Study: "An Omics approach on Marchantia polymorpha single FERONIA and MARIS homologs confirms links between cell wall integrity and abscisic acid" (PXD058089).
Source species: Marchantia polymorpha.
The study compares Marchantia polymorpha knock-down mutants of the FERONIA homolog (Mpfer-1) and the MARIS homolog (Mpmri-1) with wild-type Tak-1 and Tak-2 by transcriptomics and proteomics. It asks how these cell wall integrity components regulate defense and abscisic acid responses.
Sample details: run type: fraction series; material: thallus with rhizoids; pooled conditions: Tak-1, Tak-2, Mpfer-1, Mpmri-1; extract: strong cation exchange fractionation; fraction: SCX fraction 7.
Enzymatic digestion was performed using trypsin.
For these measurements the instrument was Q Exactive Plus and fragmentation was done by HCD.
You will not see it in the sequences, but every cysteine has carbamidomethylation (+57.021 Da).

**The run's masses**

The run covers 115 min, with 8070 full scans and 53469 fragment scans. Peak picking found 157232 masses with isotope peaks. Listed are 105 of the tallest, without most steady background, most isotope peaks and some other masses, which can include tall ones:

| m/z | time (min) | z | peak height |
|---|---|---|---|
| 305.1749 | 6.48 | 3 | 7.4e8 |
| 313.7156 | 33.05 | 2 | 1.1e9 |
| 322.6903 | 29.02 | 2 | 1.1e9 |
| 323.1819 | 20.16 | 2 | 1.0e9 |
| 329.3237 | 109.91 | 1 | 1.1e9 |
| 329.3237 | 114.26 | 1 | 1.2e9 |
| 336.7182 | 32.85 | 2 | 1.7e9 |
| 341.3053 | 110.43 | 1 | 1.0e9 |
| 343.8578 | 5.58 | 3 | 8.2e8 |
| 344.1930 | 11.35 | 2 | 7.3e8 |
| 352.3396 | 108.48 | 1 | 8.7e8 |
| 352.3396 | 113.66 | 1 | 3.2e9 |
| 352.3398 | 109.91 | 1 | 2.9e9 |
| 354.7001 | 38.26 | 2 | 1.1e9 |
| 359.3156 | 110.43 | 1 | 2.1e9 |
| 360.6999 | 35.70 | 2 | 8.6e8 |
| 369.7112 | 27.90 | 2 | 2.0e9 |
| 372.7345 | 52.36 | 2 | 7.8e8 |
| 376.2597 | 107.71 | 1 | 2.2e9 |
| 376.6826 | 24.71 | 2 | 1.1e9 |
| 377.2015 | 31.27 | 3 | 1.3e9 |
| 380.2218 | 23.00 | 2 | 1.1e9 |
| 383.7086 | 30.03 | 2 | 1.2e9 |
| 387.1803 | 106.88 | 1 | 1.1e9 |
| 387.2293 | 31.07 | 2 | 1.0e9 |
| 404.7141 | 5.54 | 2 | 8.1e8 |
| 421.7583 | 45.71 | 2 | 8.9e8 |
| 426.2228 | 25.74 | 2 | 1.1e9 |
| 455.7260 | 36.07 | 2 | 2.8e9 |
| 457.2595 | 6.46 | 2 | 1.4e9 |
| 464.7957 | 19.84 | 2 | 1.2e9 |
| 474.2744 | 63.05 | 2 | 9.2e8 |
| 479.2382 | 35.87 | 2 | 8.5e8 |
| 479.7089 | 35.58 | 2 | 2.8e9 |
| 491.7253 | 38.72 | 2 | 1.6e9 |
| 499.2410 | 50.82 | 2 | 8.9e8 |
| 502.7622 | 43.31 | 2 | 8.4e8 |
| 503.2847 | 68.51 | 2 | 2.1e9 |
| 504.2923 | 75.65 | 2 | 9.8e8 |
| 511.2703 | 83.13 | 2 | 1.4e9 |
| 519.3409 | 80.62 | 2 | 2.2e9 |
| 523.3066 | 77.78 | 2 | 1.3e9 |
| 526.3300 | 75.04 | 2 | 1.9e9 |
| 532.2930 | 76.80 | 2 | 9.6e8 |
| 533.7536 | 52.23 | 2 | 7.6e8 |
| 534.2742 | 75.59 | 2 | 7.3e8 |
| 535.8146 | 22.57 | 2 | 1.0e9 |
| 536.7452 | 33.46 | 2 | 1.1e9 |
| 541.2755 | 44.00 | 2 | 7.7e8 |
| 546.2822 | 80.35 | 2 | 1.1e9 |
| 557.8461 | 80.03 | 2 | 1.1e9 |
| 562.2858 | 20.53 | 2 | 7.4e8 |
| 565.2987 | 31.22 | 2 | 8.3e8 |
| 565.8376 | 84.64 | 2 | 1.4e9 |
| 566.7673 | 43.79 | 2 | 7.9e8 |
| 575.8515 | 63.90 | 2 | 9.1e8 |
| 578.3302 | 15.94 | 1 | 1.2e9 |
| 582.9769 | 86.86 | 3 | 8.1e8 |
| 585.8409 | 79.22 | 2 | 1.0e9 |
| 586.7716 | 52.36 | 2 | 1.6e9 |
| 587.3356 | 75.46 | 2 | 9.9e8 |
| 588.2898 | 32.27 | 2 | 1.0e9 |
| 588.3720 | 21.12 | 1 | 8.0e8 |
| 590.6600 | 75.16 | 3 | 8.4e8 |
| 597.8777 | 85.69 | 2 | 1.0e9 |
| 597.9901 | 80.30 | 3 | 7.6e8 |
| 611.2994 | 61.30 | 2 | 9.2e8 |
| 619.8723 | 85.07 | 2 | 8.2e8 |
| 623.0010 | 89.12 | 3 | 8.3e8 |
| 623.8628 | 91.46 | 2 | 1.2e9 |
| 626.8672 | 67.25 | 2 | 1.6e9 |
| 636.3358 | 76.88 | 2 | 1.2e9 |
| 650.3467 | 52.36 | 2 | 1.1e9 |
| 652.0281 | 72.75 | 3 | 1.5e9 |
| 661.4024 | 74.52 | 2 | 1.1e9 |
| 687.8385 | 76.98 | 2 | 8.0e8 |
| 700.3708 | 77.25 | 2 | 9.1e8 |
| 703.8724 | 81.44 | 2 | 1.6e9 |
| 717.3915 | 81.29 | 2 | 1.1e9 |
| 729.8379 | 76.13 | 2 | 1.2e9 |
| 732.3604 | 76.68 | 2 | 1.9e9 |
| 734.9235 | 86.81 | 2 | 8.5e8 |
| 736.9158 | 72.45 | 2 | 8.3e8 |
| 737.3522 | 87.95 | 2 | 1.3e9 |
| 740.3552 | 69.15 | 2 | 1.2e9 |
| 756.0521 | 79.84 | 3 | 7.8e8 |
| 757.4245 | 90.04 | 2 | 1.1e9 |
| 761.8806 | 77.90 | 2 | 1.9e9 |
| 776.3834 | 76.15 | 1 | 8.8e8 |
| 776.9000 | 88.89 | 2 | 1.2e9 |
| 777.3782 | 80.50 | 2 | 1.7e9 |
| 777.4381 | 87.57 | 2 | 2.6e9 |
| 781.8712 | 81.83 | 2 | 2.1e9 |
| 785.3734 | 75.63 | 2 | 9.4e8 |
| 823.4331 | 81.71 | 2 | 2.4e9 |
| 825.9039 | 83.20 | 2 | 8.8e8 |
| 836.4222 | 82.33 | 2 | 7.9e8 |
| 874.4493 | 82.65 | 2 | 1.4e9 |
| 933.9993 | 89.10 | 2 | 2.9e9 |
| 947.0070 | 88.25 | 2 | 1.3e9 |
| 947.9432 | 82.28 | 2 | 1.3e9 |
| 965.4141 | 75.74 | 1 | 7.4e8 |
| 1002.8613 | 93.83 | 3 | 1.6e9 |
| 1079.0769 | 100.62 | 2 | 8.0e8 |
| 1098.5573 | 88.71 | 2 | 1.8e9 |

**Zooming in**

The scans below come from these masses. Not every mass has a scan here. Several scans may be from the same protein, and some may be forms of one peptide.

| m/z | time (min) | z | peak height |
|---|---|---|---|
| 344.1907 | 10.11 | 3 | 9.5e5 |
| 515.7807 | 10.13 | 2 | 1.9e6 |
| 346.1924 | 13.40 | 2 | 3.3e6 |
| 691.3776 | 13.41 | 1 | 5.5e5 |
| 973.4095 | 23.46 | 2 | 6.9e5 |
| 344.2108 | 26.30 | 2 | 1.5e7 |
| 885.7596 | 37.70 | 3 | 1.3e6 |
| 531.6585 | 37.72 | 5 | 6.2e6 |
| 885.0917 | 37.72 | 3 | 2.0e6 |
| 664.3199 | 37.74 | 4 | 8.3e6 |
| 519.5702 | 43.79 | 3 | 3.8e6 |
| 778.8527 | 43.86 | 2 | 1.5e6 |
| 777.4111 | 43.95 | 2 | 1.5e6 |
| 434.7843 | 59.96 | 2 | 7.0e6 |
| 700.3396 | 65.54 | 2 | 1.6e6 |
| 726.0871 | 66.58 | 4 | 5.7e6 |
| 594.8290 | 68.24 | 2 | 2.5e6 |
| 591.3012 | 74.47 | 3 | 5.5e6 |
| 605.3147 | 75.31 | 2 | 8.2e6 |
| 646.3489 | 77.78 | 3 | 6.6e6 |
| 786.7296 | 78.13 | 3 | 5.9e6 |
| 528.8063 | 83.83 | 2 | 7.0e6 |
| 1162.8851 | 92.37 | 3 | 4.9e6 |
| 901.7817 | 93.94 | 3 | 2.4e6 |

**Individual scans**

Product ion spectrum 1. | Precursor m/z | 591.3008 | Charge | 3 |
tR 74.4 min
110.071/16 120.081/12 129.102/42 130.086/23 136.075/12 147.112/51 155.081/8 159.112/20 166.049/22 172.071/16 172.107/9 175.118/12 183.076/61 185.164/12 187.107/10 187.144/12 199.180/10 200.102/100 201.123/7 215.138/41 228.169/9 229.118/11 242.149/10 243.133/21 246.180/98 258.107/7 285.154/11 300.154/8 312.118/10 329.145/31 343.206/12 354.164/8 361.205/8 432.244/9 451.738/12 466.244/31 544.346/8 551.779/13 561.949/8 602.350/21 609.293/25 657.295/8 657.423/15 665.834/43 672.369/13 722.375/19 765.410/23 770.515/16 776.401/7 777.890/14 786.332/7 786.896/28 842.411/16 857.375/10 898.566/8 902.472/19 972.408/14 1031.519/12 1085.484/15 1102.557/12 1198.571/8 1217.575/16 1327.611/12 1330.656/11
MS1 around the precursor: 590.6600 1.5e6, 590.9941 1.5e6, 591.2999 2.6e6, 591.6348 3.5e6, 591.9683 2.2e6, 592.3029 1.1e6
Fragment annotation: 147.112 y1 +K | 246.180 y2 +V | 361.205 y3 +D | 432.244 y4 +A | 602.350 y6 +GL | 765.410 y7 +Y | 902.472 y8 +H | 451.738 y8++ | 1031.519 y9 +E | 1102.557 y10 +A | 551.779 y10++ | 1217.575 y11 +D | 609.293 y11++ | 1330.656 y12 +L | 665.834 y12++ | 722.375 y13++ +I | 786.896 y14++ +E | 200.102 b2 +AQ | 329.145 b3 +E | 129.102 y1-H2O | 130.086 y1-NH3 | 228.169 y2-H2O | 777.890 y14-H2O++ | 842.411 y15-NH3++ | 183.076 b2-NH3 | 312.118 b3-NH3 | 172.107 a2 | 201.123 internal LD-CO | 215.138 internal EI-CO | 229.118 internal LD | 242.149 internal GLA | 243.133 internal EI | 258.107 internal QE | 300.154 internal LDA | 110.071 imm H | 136.075 imm Y
Assignment: AQEILDAEHYGLADVK
Probability correct: 99%
Other possibilities: none found
Protein: Lon protease homolog, mitochondrial (AXG93_1200s1460, A0A176WK88)
Probably co-isolated: GNLQIIVQVAK/2 at m/z 591.86, with 172.071 b2 | 285.154 b3 | 544.346 y5 | 657.423 y6 | 770.515 y7 | 898.566 y8

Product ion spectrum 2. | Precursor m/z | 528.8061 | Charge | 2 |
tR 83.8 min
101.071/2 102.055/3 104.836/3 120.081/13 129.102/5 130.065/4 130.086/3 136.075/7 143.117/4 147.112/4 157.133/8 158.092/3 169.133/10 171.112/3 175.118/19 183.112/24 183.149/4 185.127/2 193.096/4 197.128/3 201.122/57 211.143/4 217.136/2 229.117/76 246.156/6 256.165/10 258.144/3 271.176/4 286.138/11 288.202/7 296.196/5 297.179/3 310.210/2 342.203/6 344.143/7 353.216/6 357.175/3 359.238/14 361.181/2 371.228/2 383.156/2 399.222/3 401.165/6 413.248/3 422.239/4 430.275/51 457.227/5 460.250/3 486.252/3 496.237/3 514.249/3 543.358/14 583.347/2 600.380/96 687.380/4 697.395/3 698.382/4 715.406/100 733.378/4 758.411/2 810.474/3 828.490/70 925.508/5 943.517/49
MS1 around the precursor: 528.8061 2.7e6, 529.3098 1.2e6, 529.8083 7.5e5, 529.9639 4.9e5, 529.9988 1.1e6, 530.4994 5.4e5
Fragment annotation: 175.118 y1 +R | 288.202 y2 +L | 359.238 y3 +A | 430.275 y4 +A | 543.358 y5 +L | 600.380 y6 +G | 715.406 y7 +D | 828.490 y8 +L | 943.517 y9 +D | 229.117 b2 +LD | 342.203 b3 +L | 457.227 b4 +D | 514.249 b5 +G | 158.092 y1-NH3 | 271.176 y2-NH3 | 413.248 y4-NH3 | 697.395 y7-H2O | 810.474 y8-H2O | 925.508 y9-H2O | 496.237 b5-H2O | 201.122 a2 | 486.252 a5 | 143.117 internal GL-CO | 157.133 internal LA-CO | 171.112 internal GL | 185.127 internal LA | 256.165 internal LAA | 286.138 internal LDG | 344.143 internal DLD | 357.175 internal DGLA | 399.222 internal LDGL | 401.165 internal DLDG
Assignment: LDLDGLAALR
Probability correct: 99%
Other possibilities: none found
Protein: BIG2 domain-containing protein (AXG93_1130s1490, A0A176VJE1)

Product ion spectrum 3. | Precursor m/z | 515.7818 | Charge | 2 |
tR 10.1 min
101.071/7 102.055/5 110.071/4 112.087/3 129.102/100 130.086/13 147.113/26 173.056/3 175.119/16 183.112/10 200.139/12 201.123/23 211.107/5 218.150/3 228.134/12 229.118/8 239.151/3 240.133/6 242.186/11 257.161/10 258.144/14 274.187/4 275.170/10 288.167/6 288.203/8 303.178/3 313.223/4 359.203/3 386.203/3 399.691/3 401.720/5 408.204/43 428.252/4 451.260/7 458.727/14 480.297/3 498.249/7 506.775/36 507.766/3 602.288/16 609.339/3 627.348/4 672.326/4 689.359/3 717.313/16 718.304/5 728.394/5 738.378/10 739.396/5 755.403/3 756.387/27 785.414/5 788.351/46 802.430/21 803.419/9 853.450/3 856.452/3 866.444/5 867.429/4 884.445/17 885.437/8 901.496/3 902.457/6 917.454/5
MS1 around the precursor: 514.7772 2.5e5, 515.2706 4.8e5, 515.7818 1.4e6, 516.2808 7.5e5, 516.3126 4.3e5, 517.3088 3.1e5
Fragment annotation: 147.113 y1 +K | 275.170 y2 +Q | 689.359 y5 +REE | 802.430 y6 +L | 401.720 y6++ | 901.496 y7 +V | 451.260 y7++ | 229.118 b2 +EV | 627.348 b5 +LRE | 756.387 b6 +E | 884.445 b7 +Q | 129.102 y1-H2O | 130.086 y1-NH3 | 257.161 y2-H2O | 258.144 y2-NH3 | 386.203 y3-H2O | 672.326 y5-NH3 | 785.414 y6-NH3 | 211.107 b2-H2O | 480.297 b4-H2O | 609.339 b5-H2O | 738.378 b6-H2O | 866.444 b7-H2O | 867.429 b7-NH3 | 102.055 a1 | 201.123 a2 | 728.394 a6 | 856.452 a7 | 506.775 precursor-H2O++ | 101.071 imm Q | 112.087 imm R-NH3
Assignment: EVLREEQK
Probability correct: 95%
Other possibilities: none found
Protein: BIG2 domain-containing protein (AXG93_1130s1490, A0A176VJE1)

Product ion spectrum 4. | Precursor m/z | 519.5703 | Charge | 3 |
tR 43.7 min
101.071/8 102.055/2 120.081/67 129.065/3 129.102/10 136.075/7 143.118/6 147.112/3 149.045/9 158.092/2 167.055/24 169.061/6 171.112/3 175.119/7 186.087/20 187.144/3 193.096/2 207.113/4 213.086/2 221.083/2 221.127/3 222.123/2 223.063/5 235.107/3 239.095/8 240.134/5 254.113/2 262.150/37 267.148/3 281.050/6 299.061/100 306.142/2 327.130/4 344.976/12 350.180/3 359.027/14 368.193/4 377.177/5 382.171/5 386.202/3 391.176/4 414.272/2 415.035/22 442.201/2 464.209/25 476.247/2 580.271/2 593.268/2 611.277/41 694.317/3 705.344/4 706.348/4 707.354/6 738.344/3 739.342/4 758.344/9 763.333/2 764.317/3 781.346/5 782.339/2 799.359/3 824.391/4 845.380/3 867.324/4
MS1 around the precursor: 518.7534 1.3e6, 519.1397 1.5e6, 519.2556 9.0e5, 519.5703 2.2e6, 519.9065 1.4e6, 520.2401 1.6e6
Fragment annotation: 175.119 y1 +R | 262.150 y2 +S | 377.177 y3 +D | 464.209 y4 +S | 611.277 y5 +F | 306.142 y5++ | 758.344 y6 +F | 845.380 y7 +S | 386.202 b3 +EKQ | 799.359 b7 | 158.092 y1-NH3 | 593.268 y5-H2O | 240.134 b2-H2O | 368.193 b3-H2O | 580.271 b5-H2O | 694.317 b6-H2O | 781.346 b7-H2O | 391.176 b7-H2O++ | 102.055 a1 | 207.113 internal SF-CO | 213.086 internal PD | 235.107 internal SF | 327.130 internal PDN | 101.071 imm Q | 120.081 imm F
Assignment: EKQPDNSFFSDSR
Probability correct: 99%
Other possibilities: none found
Protein: Lon protease homolog, mitochondrial (AXG93_1200s1460, A0A176WK88)

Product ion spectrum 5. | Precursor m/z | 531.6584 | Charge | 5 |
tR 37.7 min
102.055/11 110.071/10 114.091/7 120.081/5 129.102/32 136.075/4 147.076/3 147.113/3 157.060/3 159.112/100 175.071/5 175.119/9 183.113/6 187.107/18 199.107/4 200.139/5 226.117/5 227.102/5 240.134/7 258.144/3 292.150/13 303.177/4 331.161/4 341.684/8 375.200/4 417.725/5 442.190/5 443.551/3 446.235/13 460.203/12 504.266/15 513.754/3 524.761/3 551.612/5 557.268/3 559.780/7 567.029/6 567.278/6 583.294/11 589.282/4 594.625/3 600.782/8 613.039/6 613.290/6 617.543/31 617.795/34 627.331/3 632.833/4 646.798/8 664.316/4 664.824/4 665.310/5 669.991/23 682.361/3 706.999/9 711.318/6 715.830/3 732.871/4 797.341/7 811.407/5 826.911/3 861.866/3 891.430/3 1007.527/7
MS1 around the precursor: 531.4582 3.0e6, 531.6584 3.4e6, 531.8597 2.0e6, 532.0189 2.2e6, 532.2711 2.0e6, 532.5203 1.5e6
Fragment annotation: 175.119 y1 +R | 375.200 y3 +AE | 446.235 y4 +A | 583.294 y5 +H | 292.150 y5++ | 682.361 y6 +V | 341.684 y6++ | 811.407 y7 +E | 1007.527 y9 +PV | 504.266 y9++ | 632.833 y11++ +KE | 732.871 y13++ +AE | 826.911 y15++ +ST | 551.612 y15+++ | 891.430 y16++ +E | 594.625 y16+++ | 669.991 y18+++ +PE | 187.107 b2 +SV | 559.780 y10-H2O++ | 159.112 a2 | 199.107 internal EP-CO | 227.102 internal EP | 240.134 internal KE-H2O | 258.144 internal KE | 331.161 internal SDK | 460.203 internal SDKE | 102.055 imm E | 110.071 imm H
Assignment: SVSDKEPEESTAEKEPVEVHAAER at M+1
Probability correct: 99%
Other possibilities: none found
Protein: Lon protease homolog, mitochondrial (AXG93_1200s1460, A0A176WK88)

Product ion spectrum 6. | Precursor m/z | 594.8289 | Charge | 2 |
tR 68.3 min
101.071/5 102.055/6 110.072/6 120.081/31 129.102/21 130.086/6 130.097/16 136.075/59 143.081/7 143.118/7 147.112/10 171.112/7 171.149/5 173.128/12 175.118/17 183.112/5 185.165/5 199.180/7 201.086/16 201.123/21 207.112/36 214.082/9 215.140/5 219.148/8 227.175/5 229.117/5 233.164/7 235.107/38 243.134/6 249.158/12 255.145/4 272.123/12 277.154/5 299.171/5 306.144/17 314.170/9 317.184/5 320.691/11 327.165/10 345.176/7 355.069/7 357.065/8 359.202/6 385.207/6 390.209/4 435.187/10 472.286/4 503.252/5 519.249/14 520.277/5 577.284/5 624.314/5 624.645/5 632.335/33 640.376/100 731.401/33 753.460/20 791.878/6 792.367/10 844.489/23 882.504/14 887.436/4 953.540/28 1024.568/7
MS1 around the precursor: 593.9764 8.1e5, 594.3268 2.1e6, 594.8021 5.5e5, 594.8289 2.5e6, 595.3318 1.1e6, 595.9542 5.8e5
Fragment annotation: 175.118 y1 +R | 390.209 y3 +TN | 519.249 y4 +E | 632.335 y5 +L | 731.401 y6 +V | 844.489 y7 +L | 345.176 b4 | 214.082 b3-H2O | 327.165 b4-H2O | 317.184 a4 | 102.055 imm E
Assignment: GSSLLVLETNR
Probability correct: 90%
Other possibilities: none found
Protein: BIG2 domain-containing protein (AXG93_1130s1490, A0A176VJE1)
Probably co-isolated: YAAELPAISPR/2 at m/z 594.32, with 235.107 b2 | 306.144 b3 | 359.202 y3 | 435.187 b4 | 472.286 y4 | 640.376 y6 | 753.460 y7 | 882.504 y8 | 953.540 y9

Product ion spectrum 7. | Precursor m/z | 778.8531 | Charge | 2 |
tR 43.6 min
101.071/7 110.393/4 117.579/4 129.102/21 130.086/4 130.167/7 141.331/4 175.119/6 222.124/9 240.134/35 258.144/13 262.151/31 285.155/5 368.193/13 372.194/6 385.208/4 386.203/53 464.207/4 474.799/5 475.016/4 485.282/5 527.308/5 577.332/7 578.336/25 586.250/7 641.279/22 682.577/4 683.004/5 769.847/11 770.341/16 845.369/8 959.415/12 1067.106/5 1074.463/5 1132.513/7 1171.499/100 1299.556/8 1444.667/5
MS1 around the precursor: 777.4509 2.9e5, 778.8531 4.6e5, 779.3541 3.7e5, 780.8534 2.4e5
The same neutral mass as scan 4, in a different charge state and at about the same time. Shared peaks include that scan's b3, y1, y2, y4 and y7.
Fragment annotation: 175.119 y1 +R | 262.151 y2 +S | 464.207 y4 +SD | 845.369 y7 +SFF | 959.415 y8 +N | 1171.499 y10 +PD | 586.250 y10++ | 1299.556 y11 +Q | 258.144 b2 +EK | 386.203 b3 +Q | 641.279 y11-H2O++ | 240.134 b2-H2O | 368.193 b3-H2O | 769.847 precursor-H2O++ | 770.341 precursor-NH3++ | 101.071 imm Q
Assignment: EKQPDNSFFSDSR
Probability correct: 99%
Other possibilities: none found
Protein: Lon protease homolog, mitochondrial (AXG93_1200s1460, A0A176WK88)

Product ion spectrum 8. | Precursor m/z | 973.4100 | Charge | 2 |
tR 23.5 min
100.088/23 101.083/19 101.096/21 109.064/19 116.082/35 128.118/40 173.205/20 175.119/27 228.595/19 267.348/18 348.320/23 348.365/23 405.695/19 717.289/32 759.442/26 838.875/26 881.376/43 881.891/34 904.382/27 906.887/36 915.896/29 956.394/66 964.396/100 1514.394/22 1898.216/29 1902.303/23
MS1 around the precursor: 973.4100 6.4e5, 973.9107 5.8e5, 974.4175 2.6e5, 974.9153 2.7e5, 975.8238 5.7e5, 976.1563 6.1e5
Fragment annotation: none made
Assignment: unidentified

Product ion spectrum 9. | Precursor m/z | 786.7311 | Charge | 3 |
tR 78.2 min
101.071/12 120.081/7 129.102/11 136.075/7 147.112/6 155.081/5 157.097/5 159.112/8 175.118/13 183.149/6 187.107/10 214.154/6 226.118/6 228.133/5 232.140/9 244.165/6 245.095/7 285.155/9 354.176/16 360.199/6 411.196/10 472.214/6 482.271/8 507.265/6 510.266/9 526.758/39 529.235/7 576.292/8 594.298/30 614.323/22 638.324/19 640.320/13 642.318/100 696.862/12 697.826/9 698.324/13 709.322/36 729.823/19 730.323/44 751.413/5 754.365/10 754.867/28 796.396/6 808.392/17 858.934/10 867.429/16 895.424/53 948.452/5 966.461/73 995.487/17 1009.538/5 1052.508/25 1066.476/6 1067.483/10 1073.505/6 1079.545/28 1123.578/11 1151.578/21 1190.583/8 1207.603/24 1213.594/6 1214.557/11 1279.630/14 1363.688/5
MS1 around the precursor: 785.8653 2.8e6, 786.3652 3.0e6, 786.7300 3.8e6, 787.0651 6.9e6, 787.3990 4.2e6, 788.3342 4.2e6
Fragment annotation: 175.118 y1 +R | 232.140 y2 +G | 360.199 y3 +Q | 507.265 y4 +F | 594.298 y5 +S | 709.322 y6 +D | 808.392 y7 +V | 895.424 y8 +S | 966.461 y9 +A | 1079.545 y10 +I | 1207.603 y11 +Q | 1363.688 y13 +GV | 858.934 y17++ | 472.214 b4 | 529.235 b5 +G | 642.318 b6 +I | 796.396 b8 +PG | 867.429 b9 +A | 995.487 b10 +Q | 1052.508 b11 +G | 526.758 b11++ | 1151.578 b12 +V | 576.292 b12++ | 1279.630 b13 +Q | 640.320 b13++ | 696.862 b14++ +I | 948.452 y9-H2O | 1190.583 y11-NH3 | 614.323 a6 | 1123.578 a12 | 129.102 internal GV-CO | 155.081 internal PG | 157.097 internal GV | 159.112 internal SV-CO | 187.107 internal SV | 226.118 internal PGA | 228.133 internal VQ | 285.155 internal QGV | 354.176 internal PGAQ | 411.196 internal PGAQG | 510.266 internal PGAQGV | 101.071 imm Q | 120.081 imm F
Assignment: DRAEGIPGAQGVQIASVDSFQGR
Probability correct: 99%
Other possibilities: none found
Protein: Helicase ATP-binding domain-containing protein (AXG93_868s1320, A0A176VK41)

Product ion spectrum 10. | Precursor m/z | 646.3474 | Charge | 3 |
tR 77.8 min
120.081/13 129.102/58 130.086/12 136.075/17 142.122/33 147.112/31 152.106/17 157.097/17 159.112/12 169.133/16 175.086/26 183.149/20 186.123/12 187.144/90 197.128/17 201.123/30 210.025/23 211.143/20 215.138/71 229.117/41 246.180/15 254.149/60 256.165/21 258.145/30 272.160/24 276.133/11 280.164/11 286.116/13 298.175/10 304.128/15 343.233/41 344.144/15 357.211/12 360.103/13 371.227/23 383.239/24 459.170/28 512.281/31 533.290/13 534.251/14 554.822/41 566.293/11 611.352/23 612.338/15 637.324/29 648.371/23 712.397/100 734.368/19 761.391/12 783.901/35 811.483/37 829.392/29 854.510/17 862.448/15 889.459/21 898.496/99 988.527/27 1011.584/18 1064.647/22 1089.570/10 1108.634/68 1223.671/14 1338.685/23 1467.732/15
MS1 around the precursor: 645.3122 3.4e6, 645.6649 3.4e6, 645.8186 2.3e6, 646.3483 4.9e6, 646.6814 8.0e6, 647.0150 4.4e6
Fragment annotation: 147.112 y1 +K | 246.180 y2 +V | 383.239 y3 +H | 512.281 y4 +E | 611.352 y5 +V | 712.397 y6 +T | 898.496 y8 +SV | 1011.584 y9 +L | 1108.634 y10 +P | 554.822 y10++ | 1223.671 y11 +D | 612.338 y11++ | 1338.685 y12 +D | 1467.732 y13 +E | 734.368 y13++ | 783.901 y14++ +V | 215.138 b2 +LT | 272.160 b3 +G | 371.227 b4 +V | 829.392 b8 | 129.102 y1-H2O | 130.086 y1-NH3 | 197.128 b2-H2O | 254.149 b3-H2O | 187.144 a2 | 343.233 a4 | 157.097 internal GV | 183.149 internal PL-CO | 201.123 internal LS | 211.143 internal PL | 229.117 internal VE | 256.165 internal GVV | 258.145 internal TGV | 280.164 internal PLS-H2O | 298.175 internal PLS | 344.144 internal VED | 357.211 internal TGVV | 360.103 internal EDD | 459.170 internal VEDD
Assignment: LTGVVEDDPLSVTVEHVK
Probability correct: 99%
Other possibilities: none found
Protein: Lon protease homolog, mitochondrial (AXG93_1200s1460, A0A176WK88)

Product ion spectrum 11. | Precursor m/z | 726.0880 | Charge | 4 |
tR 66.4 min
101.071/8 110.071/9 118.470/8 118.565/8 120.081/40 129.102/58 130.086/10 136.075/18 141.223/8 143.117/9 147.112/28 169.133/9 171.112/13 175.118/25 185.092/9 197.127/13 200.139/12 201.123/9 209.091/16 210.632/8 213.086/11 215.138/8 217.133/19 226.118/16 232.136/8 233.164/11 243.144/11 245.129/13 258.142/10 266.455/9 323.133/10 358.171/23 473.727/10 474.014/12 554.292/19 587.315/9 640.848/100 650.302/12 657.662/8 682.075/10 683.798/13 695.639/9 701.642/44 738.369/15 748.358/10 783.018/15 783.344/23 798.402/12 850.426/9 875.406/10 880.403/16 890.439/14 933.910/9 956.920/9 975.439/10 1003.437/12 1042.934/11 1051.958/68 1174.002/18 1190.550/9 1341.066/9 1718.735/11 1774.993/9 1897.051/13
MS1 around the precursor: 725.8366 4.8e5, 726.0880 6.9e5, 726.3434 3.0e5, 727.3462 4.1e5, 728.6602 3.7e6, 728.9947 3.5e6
Fragment annotation: 147.112 y1 +K | 738.369 y6 | 1003.437 y18++ | 1051.958 y19++ +P | 701.642 y19+++ | 1174.002 y21++ +PF | 783.018 y21+++ | 243.144 b2 +NK | 358.171 b3 +D | 554.292 b5 +PV | 798.402 b7 +PF | 956.920 b18++ | 129.102 y1-H2O | 130.086 y1-NH3 | 880.403 y15-NH3++ | 226.118 b2-NH3 | 110.071 imm H | 120.081 imm F | 136.075 imm Y
Assignment: NKDPVPFPGGDGDKDDEELHGEELYK at M+1
Probability correct: 90%
Other possibilities: none found
Protein: Lon protease homolog, mitochondrial (AXG93_1200s1460, A0A176WK88)

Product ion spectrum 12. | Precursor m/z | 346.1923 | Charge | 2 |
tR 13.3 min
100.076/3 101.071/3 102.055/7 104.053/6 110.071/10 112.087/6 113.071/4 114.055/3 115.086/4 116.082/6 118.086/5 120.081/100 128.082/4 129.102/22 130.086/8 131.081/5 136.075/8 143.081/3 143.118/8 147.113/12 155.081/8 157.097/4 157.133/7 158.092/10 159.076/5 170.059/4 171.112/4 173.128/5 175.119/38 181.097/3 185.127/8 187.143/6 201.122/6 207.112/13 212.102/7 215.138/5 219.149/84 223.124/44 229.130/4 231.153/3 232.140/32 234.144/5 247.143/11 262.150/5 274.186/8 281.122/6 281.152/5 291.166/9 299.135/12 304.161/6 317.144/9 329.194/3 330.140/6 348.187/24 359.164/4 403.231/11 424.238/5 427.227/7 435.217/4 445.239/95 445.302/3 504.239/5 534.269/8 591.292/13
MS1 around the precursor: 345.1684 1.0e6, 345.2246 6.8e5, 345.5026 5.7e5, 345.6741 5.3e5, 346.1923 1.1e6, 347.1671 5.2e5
Fragment annotation: 147.113 y1 +K | 234.144 y2 +S | 291.166 y3 +G | 348.187 y4 +G | 445.239 y5 +P | 223.124 y5++ | 247.143 b2 +FV | 129.102 y1-H2O | 130.086 y1-NH3 | 427.227 y5-H2O | 229.130 b2-H2O | 219.149 a2 | 155.081 internal PG | 212.102 internal PGG | 299.135 internal PGGS | 120.081 imm F
Assignment: FVPGGSK
Probability correct: 98%
Other possibilities: none found
Protein: PsbP C-terminal domain-containing protein (AXG93_1487s1320, A0A176WQL4)

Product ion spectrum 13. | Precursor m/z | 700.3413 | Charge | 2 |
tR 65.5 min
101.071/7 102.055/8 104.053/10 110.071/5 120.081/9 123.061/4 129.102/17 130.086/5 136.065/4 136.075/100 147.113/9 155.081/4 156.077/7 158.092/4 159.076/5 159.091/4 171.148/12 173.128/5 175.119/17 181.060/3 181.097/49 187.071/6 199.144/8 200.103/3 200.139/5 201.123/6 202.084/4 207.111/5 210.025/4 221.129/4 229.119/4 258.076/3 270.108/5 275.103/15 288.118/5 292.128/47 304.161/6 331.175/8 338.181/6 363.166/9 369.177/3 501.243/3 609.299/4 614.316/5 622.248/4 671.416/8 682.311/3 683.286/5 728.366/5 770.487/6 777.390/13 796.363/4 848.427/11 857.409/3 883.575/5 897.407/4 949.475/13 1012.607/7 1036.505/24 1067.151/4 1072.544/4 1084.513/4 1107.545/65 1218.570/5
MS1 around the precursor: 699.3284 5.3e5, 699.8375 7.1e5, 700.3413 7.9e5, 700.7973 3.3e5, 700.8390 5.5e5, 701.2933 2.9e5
Fragment annotation: 175.119 y1 +R | 338.181 y2 +Y | 501.243 y3 +Y | 777.390 y5 +YL | 848.427 y6 +A | 949.475 y7 +T | 1036.505 y8 +S | 1107.545 y9 +A | 292.128 b2 +YQ | 363.166 b3 +A | 158.092 y1-NH3 | 1218.570 y10-NH3 | 609.299 y10-H2O++ | 275.103 b2-NH3 | 159.076 internal AS | 200.103 internal QA | 101.071 imm Q | 136.075 imm Y
Assignment: YQASTAYLYYR at M+1
Probability correct: 99%
Other possibilities: none found
Protein: Late embryogenesis abundant protein LEA-2 subgroup domain-containing protein (AXG93_2016s1120, A0A176VVC3)

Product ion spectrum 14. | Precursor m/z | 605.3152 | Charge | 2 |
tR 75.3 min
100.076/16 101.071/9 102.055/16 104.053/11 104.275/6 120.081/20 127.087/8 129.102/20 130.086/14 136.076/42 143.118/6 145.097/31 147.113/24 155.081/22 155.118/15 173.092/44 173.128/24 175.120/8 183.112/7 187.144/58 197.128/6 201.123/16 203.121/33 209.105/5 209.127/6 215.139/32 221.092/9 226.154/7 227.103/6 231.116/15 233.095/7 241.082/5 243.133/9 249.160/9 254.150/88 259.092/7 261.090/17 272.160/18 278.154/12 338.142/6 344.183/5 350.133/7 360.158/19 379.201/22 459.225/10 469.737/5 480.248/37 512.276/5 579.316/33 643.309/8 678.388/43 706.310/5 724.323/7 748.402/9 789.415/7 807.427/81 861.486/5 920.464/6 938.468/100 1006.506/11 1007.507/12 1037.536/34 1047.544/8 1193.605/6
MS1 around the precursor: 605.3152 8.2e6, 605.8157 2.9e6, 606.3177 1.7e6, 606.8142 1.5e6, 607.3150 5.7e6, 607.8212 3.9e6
Fragment annotation: 147.113 y1 +K | 278.154 y2 +M | 379.201 y3 +T | 480.248 y4 +T | 579.316 y5 +V | 678.388 y6 +V | 807.427 y7 +E | 938.468 y8 +M | 469.737 y8++ | 1037.536 y9 +V | 173.092 b2 +AT | 272.160 b3 +V | 129.102 y1-H2O | 130.086 y1-NH3 | 789.415 y7-H2O | 920.464 y8-H2O | 155.081 b2-H2O | 254.150 b3-H2O | 145.097 a2 | 173.128 internal TV-CO | 183.112 internal TV-H2O | 201.123 internal TV | 203.121 internal VM-CO | 231.116 internal VM | 233.095 internal TM | 261.090 internal ME | 360.158 internal VME | 459.225 internal VMEV | 102.055 imm E | 104.053 imm M
Assignment: ATVMEVVTTMK
Probability correct: 99%
Other possibilities: none found
Protein: Lon protease homolog, mitochondrial (AXG93_1200s1460, A0A176WK88)

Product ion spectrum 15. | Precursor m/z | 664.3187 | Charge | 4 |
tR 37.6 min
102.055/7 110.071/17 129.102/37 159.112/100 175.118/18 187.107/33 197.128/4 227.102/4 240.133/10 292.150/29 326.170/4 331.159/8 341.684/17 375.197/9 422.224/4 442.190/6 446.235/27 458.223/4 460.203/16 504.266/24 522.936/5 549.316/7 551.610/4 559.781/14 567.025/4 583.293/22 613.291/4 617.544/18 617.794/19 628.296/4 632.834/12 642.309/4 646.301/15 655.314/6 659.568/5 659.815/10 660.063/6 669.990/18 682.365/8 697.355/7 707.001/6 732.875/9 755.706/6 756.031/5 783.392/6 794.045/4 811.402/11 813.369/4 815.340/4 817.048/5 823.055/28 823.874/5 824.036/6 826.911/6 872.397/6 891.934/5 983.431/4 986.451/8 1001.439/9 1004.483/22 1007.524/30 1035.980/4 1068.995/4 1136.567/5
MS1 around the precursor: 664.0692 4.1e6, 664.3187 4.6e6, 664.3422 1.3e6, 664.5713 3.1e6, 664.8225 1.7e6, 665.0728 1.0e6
Fragment annotation: 175.118 y1 +R | 375.197 y3 +AE | 446.235 y4 +A | 583.293 y5 +H | 292.150 y5++ | 682.365 y6 +V | 341.684 y6++ | 811.402 y7 +E | 1007.524 y9 +PV | 504.266 y9++ | 1136.567 y10 +E | 632.834 y11++ +K | 422.224 y11+++ | 697.355 y12++ +E | 732.875 y13++ +A | 783.392 y14++ +T | 826.911 y15++ +S | 551.610 y15+++ | 1004.483 y18++ +PEE | 669.990 y18+++ | 1068.995 y19++ +E | 755.706 y20+++ +K | 794.045 y21+++ +D | 823.055 y22+++ +S | 617.544 y22++++ | 642.309 y23++++ +V | 187.107 b2 +SV | 646.301 b6 | 872.397 b8 +PE | 1001.439 b9 +E | 823.874 b15++ | 986.451 b18++ +PVE | 1035.980 b19++ +V | 559.781 y10-H2O++ | 628.296 b6-H2O | 983.431 b9-H2O | 159.112 a2 | 659.568 precursor-H2O++++ | 659.815 precursor-NH3++++ | 197.128 internal PV | 227.102 internal EP | 326.170 internal EPV | 331.159 internal SDK | 458.223 internal AEKE | 460.203 internal SDKE | 102.055 imm E | 110.071 imm H | 617.794 y22++++ 13C | 660.063 precursor-NH3++++ 13C
Assignment: SVSDKEPEESTAEKEPVEVHAAER at M+1
Probability correct: 99%
Other possibilities: none found
Protein: Lon protease homolog, mitochondrial (AXG93_1200s1460, A0A176WK88)

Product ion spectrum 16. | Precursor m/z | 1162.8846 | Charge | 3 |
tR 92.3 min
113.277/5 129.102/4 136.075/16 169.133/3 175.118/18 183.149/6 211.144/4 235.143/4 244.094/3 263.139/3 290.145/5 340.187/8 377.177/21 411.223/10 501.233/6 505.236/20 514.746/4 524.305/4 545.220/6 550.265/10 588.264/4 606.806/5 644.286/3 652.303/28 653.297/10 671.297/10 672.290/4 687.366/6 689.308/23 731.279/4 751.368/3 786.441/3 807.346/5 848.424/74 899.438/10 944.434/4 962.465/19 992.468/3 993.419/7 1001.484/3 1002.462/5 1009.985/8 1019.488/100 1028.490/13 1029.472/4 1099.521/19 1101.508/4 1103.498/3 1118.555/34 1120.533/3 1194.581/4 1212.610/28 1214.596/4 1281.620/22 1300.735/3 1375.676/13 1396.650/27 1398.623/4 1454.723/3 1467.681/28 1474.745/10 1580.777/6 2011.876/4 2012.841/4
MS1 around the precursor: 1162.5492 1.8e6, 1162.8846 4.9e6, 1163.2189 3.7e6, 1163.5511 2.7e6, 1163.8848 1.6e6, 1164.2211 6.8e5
Fragment annotation: 175.118 y1 +R | 290.145 y2 +D | 377.177 y3 +S | 505.236 y4 +Q | 652.303 y5 +F | 751.368 y6 +V | 848.424 y7 +P | 962.465 y8 +N | 1019.488 y9 +G | 1118.555 y10 +V | 1281.620 y11 +Y | 1396.650 y12 +D | 1467.681 y13 +A | 1580.777 y14 +L | 2011.876 y18 | 501.233 b4 | 588.264 b5 +S | 689.308 b6 +T | 899.438 b8 +PI | 1028.490 b9 +E | 514.746 b9++ | 1099.521 b10 +A | 550.265 b10++ | 1212.610 b11 +L | 606.806 b11++ | 1375.676 b12 +Y | 1474.745 b13 +V | 1009.985 b18++ | 1001.484 y9-H2O | 1002.462 y9-NH3 | 671.297 b6-H2O | 672.290 b6-NH3 | 944.434 b17-H2O++ | 183.149 internal PI-CO | 211.144 internal PI | 235.143 internal YV-CO | 244.094 internal NE | 263.139 internal YV | 340.187 internal PIE | 411.223 internal PIEA | 524.305 internal PIEAL | 687.366 internal PIEALY | 136.075 imm Y
Assignment: KNEESTPIEALYVDDSNLADYVGNPVFQSDR at M+1
Probability correct: 98%
Other possibilities: none found
Protein: Lon protease homolog, mitochondrial (AXG93_1200s1460, A0A176WK88)

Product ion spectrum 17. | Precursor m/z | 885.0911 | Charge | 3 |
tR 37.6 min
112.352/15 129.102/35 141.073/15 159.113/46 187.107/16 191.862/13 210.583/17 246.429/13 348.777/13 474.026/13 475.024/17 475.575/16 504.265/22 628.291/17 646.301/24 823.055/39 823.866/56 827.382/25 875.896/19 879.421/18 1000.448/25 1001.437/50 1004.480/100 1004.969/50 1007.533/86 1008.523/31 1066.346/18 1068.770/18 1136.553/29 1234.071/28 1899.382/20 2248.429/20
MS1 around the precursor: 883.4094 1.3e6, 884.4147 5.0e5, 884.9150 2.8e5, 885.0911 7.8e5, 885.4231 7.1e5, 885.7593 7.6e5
Fragment annotation: 1007.533 y9 | 504.265 y9++ | 1136.553 y10 +E | 1004.480 y18++ | 1234.071 y22++ | 823.055 y22+++ | 187.107 b2 +SV | 646.301 b6 | 1001.437 b9 +PEE | 823.866 b15++ | 628.291 b6-H2O | 159.113 a2
Assignment: SVSDKEPEESTAEKEPVEVHAAER
Probability correct: 60%
Other possibilities: something else (prob. 40%)
Protein: Lon protease homolog, mitochondrial (AXG93_1200s1460, A0A176WK88), if the peptide is right

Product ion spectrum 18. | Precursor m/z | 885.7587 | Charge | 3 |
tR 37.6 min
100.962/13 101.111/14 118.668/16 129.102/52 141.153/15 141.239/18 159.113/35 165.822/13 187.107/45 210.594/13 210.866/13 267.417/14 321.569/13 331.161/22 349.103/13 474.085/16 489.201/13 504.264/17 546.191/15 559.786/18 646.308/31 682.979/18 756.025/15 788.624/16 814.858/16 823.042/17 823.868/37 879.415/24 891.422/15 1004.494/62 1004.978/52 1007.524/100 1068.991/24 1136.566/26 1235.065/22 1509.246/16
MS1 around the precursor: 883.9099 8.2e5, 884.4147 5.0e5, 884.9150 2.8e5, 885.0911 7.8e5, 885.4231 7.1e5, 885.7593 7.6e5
Fragment annotation: 1007.524 y9 | 504.264 y9++ | 1136.566 y10 +E | 891.422 y16++ | 1004.494 y18++ +PE | 1068.991 y19++ +E | 187.107 b2 +SV | 646.308 b6 | 823.868 b15++ | 559.786 y10-H2O++ | 814.858 b15-H2O++ | 159.113 a2 | 879.415 precursor-NH3+++ | 331.161 internal SDK
Assignment: SVSDKEPEESTAEKEPVEVHAAER at M+2
Probability correct: 90%
Other possibilities: none found
Protein: Lon protease homolog, mitochondrial (AXG93_1200s1460, A0A176WK88)

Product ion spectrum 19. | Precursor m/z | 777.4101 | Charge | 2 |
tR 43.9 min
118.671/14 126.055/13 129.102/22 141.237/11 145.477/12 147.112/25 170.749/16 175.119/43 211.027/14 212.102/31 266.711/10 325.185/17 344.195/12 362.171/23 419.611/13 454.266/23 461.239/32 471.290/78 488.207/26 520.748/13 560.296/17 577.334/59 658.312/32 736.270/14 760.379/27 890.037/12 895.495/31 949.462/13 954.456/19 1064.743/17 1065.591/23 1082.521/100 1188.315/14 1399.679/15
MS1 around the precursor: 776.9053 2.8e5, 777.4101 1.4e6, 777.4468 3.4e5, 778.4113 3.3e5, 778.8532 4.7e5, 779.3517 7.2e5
Fragment annotation: none made
Assignment: no confident match

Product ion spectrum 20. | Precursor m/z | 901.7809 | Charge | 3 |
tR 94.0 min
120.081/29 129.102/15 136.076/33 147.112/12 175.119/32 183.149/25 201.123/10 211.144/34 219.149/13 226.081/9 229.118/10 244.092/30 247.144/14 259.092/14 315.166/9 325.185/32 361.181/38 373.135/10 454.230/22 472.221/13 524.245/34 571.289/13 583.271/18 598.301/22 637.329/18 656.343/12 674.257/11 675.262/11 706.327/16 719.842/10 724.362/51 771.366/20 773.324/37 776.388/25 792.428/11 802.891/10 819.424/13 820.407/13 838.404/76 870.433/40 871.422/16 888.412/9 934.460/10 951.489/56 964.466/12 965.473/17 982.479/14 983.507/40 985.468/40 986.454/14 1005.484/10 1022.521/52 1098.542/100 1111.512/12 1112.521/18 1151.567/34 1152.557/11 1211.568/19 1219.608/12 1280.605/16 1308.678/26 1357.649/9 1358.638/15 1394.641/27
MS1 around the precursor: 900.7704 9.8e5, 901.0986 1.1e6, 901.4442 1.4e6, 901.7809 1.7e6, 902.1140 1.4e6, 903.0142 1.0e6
Fragment annotation: 175.119 y1 +R | 361.181 y3 +GE | 524.245 y4 +Y | 637.329 y5 +L | 724.362 y6 +S | 838.404 y7 +N | 951.489 y8 +L | 1022.521 y9 +A | 1151.567 y10 +E | 1280.605 y11 +E | 1394.641 y12 +N | 802.891 y14++ +PL | 211.144 b2 +IP | 656.343 b6 | 771.366 b7 +D | 870.433 b8 +V | 983.507 b9 +L | 1098.542 b10 +D | 1308.678 b12 +PL | 934.460 y8-NH3 | 1005.484 y9-NH3 | 183.149 a2 | 201.123 internal SL | 229.118 internal LD | 244.092 internal QD | 259.092 internal EE | 315.166 internal LNS | 325.185 internal PLN | 373.135 internal NEE | 454.230 internal PLNE | 583.271 internal PLNEE | 136.076 imm Y
Assignment: IPPGYQDVLDPLNEEALNSLYGER at M+1
Probability correct: 99%
Other possibilities: none found
Protein: PsbP C-terminal domain-containing protein (AXG93_1487s1320, A0A176WQL4)

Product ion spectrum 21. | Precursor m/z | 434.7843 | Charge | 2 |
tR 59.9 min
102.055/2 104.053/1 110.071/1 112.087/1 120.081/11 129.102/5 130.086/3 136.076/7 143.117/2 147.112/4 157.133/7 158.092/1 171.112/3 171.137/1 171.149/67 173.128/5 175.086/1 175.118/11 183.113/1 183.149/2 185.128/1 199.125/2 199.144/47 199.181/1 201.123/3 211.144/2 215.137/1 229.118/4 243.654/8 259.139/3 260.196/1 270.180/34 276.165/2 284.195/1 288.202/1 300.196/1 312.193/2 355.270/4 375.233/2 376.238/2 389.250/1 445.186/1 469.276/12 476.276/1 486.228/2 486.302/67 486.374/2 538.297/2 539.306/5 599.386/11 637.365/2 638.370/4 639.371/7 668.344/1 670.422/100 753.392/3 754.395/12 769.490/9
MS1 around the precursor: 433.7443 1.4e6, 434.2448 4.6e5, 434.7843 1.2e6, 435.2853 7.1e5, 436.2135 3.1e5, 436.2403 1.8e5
Fragment annotation: 175.118 y1 +R | 276.165 y2 +T | 389.250 y3 +L | 486.302 y4 +P | 243.654 y4++ | 599.386 y5 +I | 300.196 y5++ | 670.422 y6 +A | 769.490 y7 +V | 199.144 b2 +VV | 270.180 b3 +A | 158.092 y1-NH3 | 259.139 y2-NH3 | 469.276 y4-NH3 | 171.149 a2 | 143.117 internal VA-CO | 157.133 internal AI-CO | 171.112 internal VA | 183.149 internal IP-CO | 185.128 internal AI | 211.144 internal IP | 215.137 internal LT | 284.195 internal VAI | 312.193 internal PLT | 112.087 imm R-NH3
Assignment: VVAIPLTR
Probability correct: 99%
Other possibilities: none found
Protein: Lon protease homolog, mitochondrial (AXG93_1200s1460, A0A176WK88)

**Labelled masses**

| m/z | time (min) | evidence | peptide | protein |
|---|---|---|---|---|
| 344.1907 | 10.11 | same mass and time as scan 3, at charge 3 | EVLREEQK | BIG2 domain-containing protein (A0A176VJE1) |
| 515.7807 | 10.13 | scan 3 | EVLREEQK | BIG2 domain-containing protein (A0A176VJE1) |
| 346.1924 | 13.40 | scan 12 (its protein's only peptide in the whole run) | FVPGGSK | PsbP C-terminal domain-containing protein (A0A176WQL4) (rests on one peptide) |
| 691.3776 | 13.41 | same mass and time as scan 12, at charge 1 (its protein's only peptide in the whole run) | FVPGGSK | PsbP C-terminal domain-containing protein (A0A176WQL4) (rests on one peptide) |
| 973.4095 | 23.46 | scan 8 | unknown | - |
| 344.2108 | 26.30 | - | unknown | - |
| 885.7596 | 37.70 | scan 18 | SVSDKEPEESTAEKEPVEVHAAER at M+2 | Lon protease homolog, mitochondrial (A0A176WK88) |
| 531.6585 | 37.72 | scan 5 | SVSDKEPEESTAEKEPVEVHAAER at M+1 | Lon protease homolog, mitochondrial (A0A176WK88) |
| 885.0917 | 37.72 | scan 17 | SVSDKEPEESTAEKEPVEVHAAER (uncertain) | Lon protease homolog, mitochondrial (A0A176WK88), if the peptide is right |
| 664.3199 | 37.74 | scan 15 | SVSDKEPEESTAEKEPVEVHAAER at M+1 | Lon protease homolog, mitochondrial (A0A176WK88) |
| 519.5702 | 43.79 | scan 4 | EKQPDNSFFSDSR | Lon protease homolog, mitochondrial (A0A176WK88) |
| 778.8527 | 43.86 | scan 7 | EKQPDNSFFSDSR | Lon protease homolog, mitochondrial (A0A176WK88) |
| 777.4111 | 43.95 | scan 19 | unknown | - |
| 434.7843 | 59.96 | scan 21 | VVAIPLTR | Lon protease homolog, mitochondrial (A0A176WK88) |
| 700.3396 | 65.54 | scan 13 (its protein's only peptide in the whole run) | YQASTAYLYYR at M+1 | Late embryogenesis abundant protein LEA-2 subgroup domain-containing protein (A0A176VVC3) (rests on one peptide) |
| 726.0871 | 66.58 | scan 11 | NKDPVPFPGGDGDKDDEELHGEELYK at M+1 | Lon protease homolog, mitochondrial (A0A176WK88) |
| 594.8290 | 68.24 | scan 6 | GSSLLVLETNR | BIG2 domain-containing protein (A0A176VJE1) |
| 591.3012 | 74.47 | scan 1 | AQEILDAEHYGLADVK | Lon protease homolog, mitochondrial (A0A176WK88) |
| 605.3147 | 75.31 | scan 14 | ATVMEVVTTMK | Lon protease homolog, mitochondrial (A0A176WK88) |
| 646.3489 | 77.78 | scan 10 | LTGVVEDDPLSVTVEHVK | Lon protease homolog, mitochondrial (A0A176WK88) |
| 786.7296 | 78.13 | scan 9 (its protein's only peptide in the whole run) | DRAEGIPGAQGVQIASVDSFQGR | Helicase ATP-binding domain-containing protein (A0A176VK41) (rests on one peptide) |
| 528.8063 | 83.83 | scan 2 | LDLDGLAALR | BIG2 domain-containing protein (A0A176VJE1) |
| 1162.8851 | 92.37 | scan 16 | KNEESTPIEALYVDDSNLADYVGNPVFQSDR at M+1 | Lon protease homolog, mitochondrial (A0A176WK88) |
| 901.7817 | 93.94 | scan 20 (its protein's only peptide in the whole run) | IPPGYQDVLDPLNEEALNSLYGER at M+1 | PsbP C-terminal domain-containing protein (A0A176WQL4) (rests on one peptide) |

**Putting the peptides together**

- Scans 1, 4, 5, 7, 10, 11, 14, 15, 16, 18 and 21: 8 peptides of Lon protease homolog, mitochondrial (AXG93_1200s1460, A0A176WK88). These scans cover residues 131-154, 185-192, 237-262, 299-316, 329-339, 521-536, 832-862 and 928-940 of its 1082 residues. Scan 17 may belong here too.
- Scans 2, 3 and 6: 3 peptides of BIG2 domain-containing protein (AXG93_1130s1490, A0A176VJE1). These scans cover residues 137-146, 468-475 and 1561-1571 of its 2042 residues.
- Scans 12 and 20: 2 peptides of PsbP C-terminal domain-containing protein (AXG93_1487s1320, A0A176WQL4). These scans cover residues 158-181 and 233-239 of its 309 residues.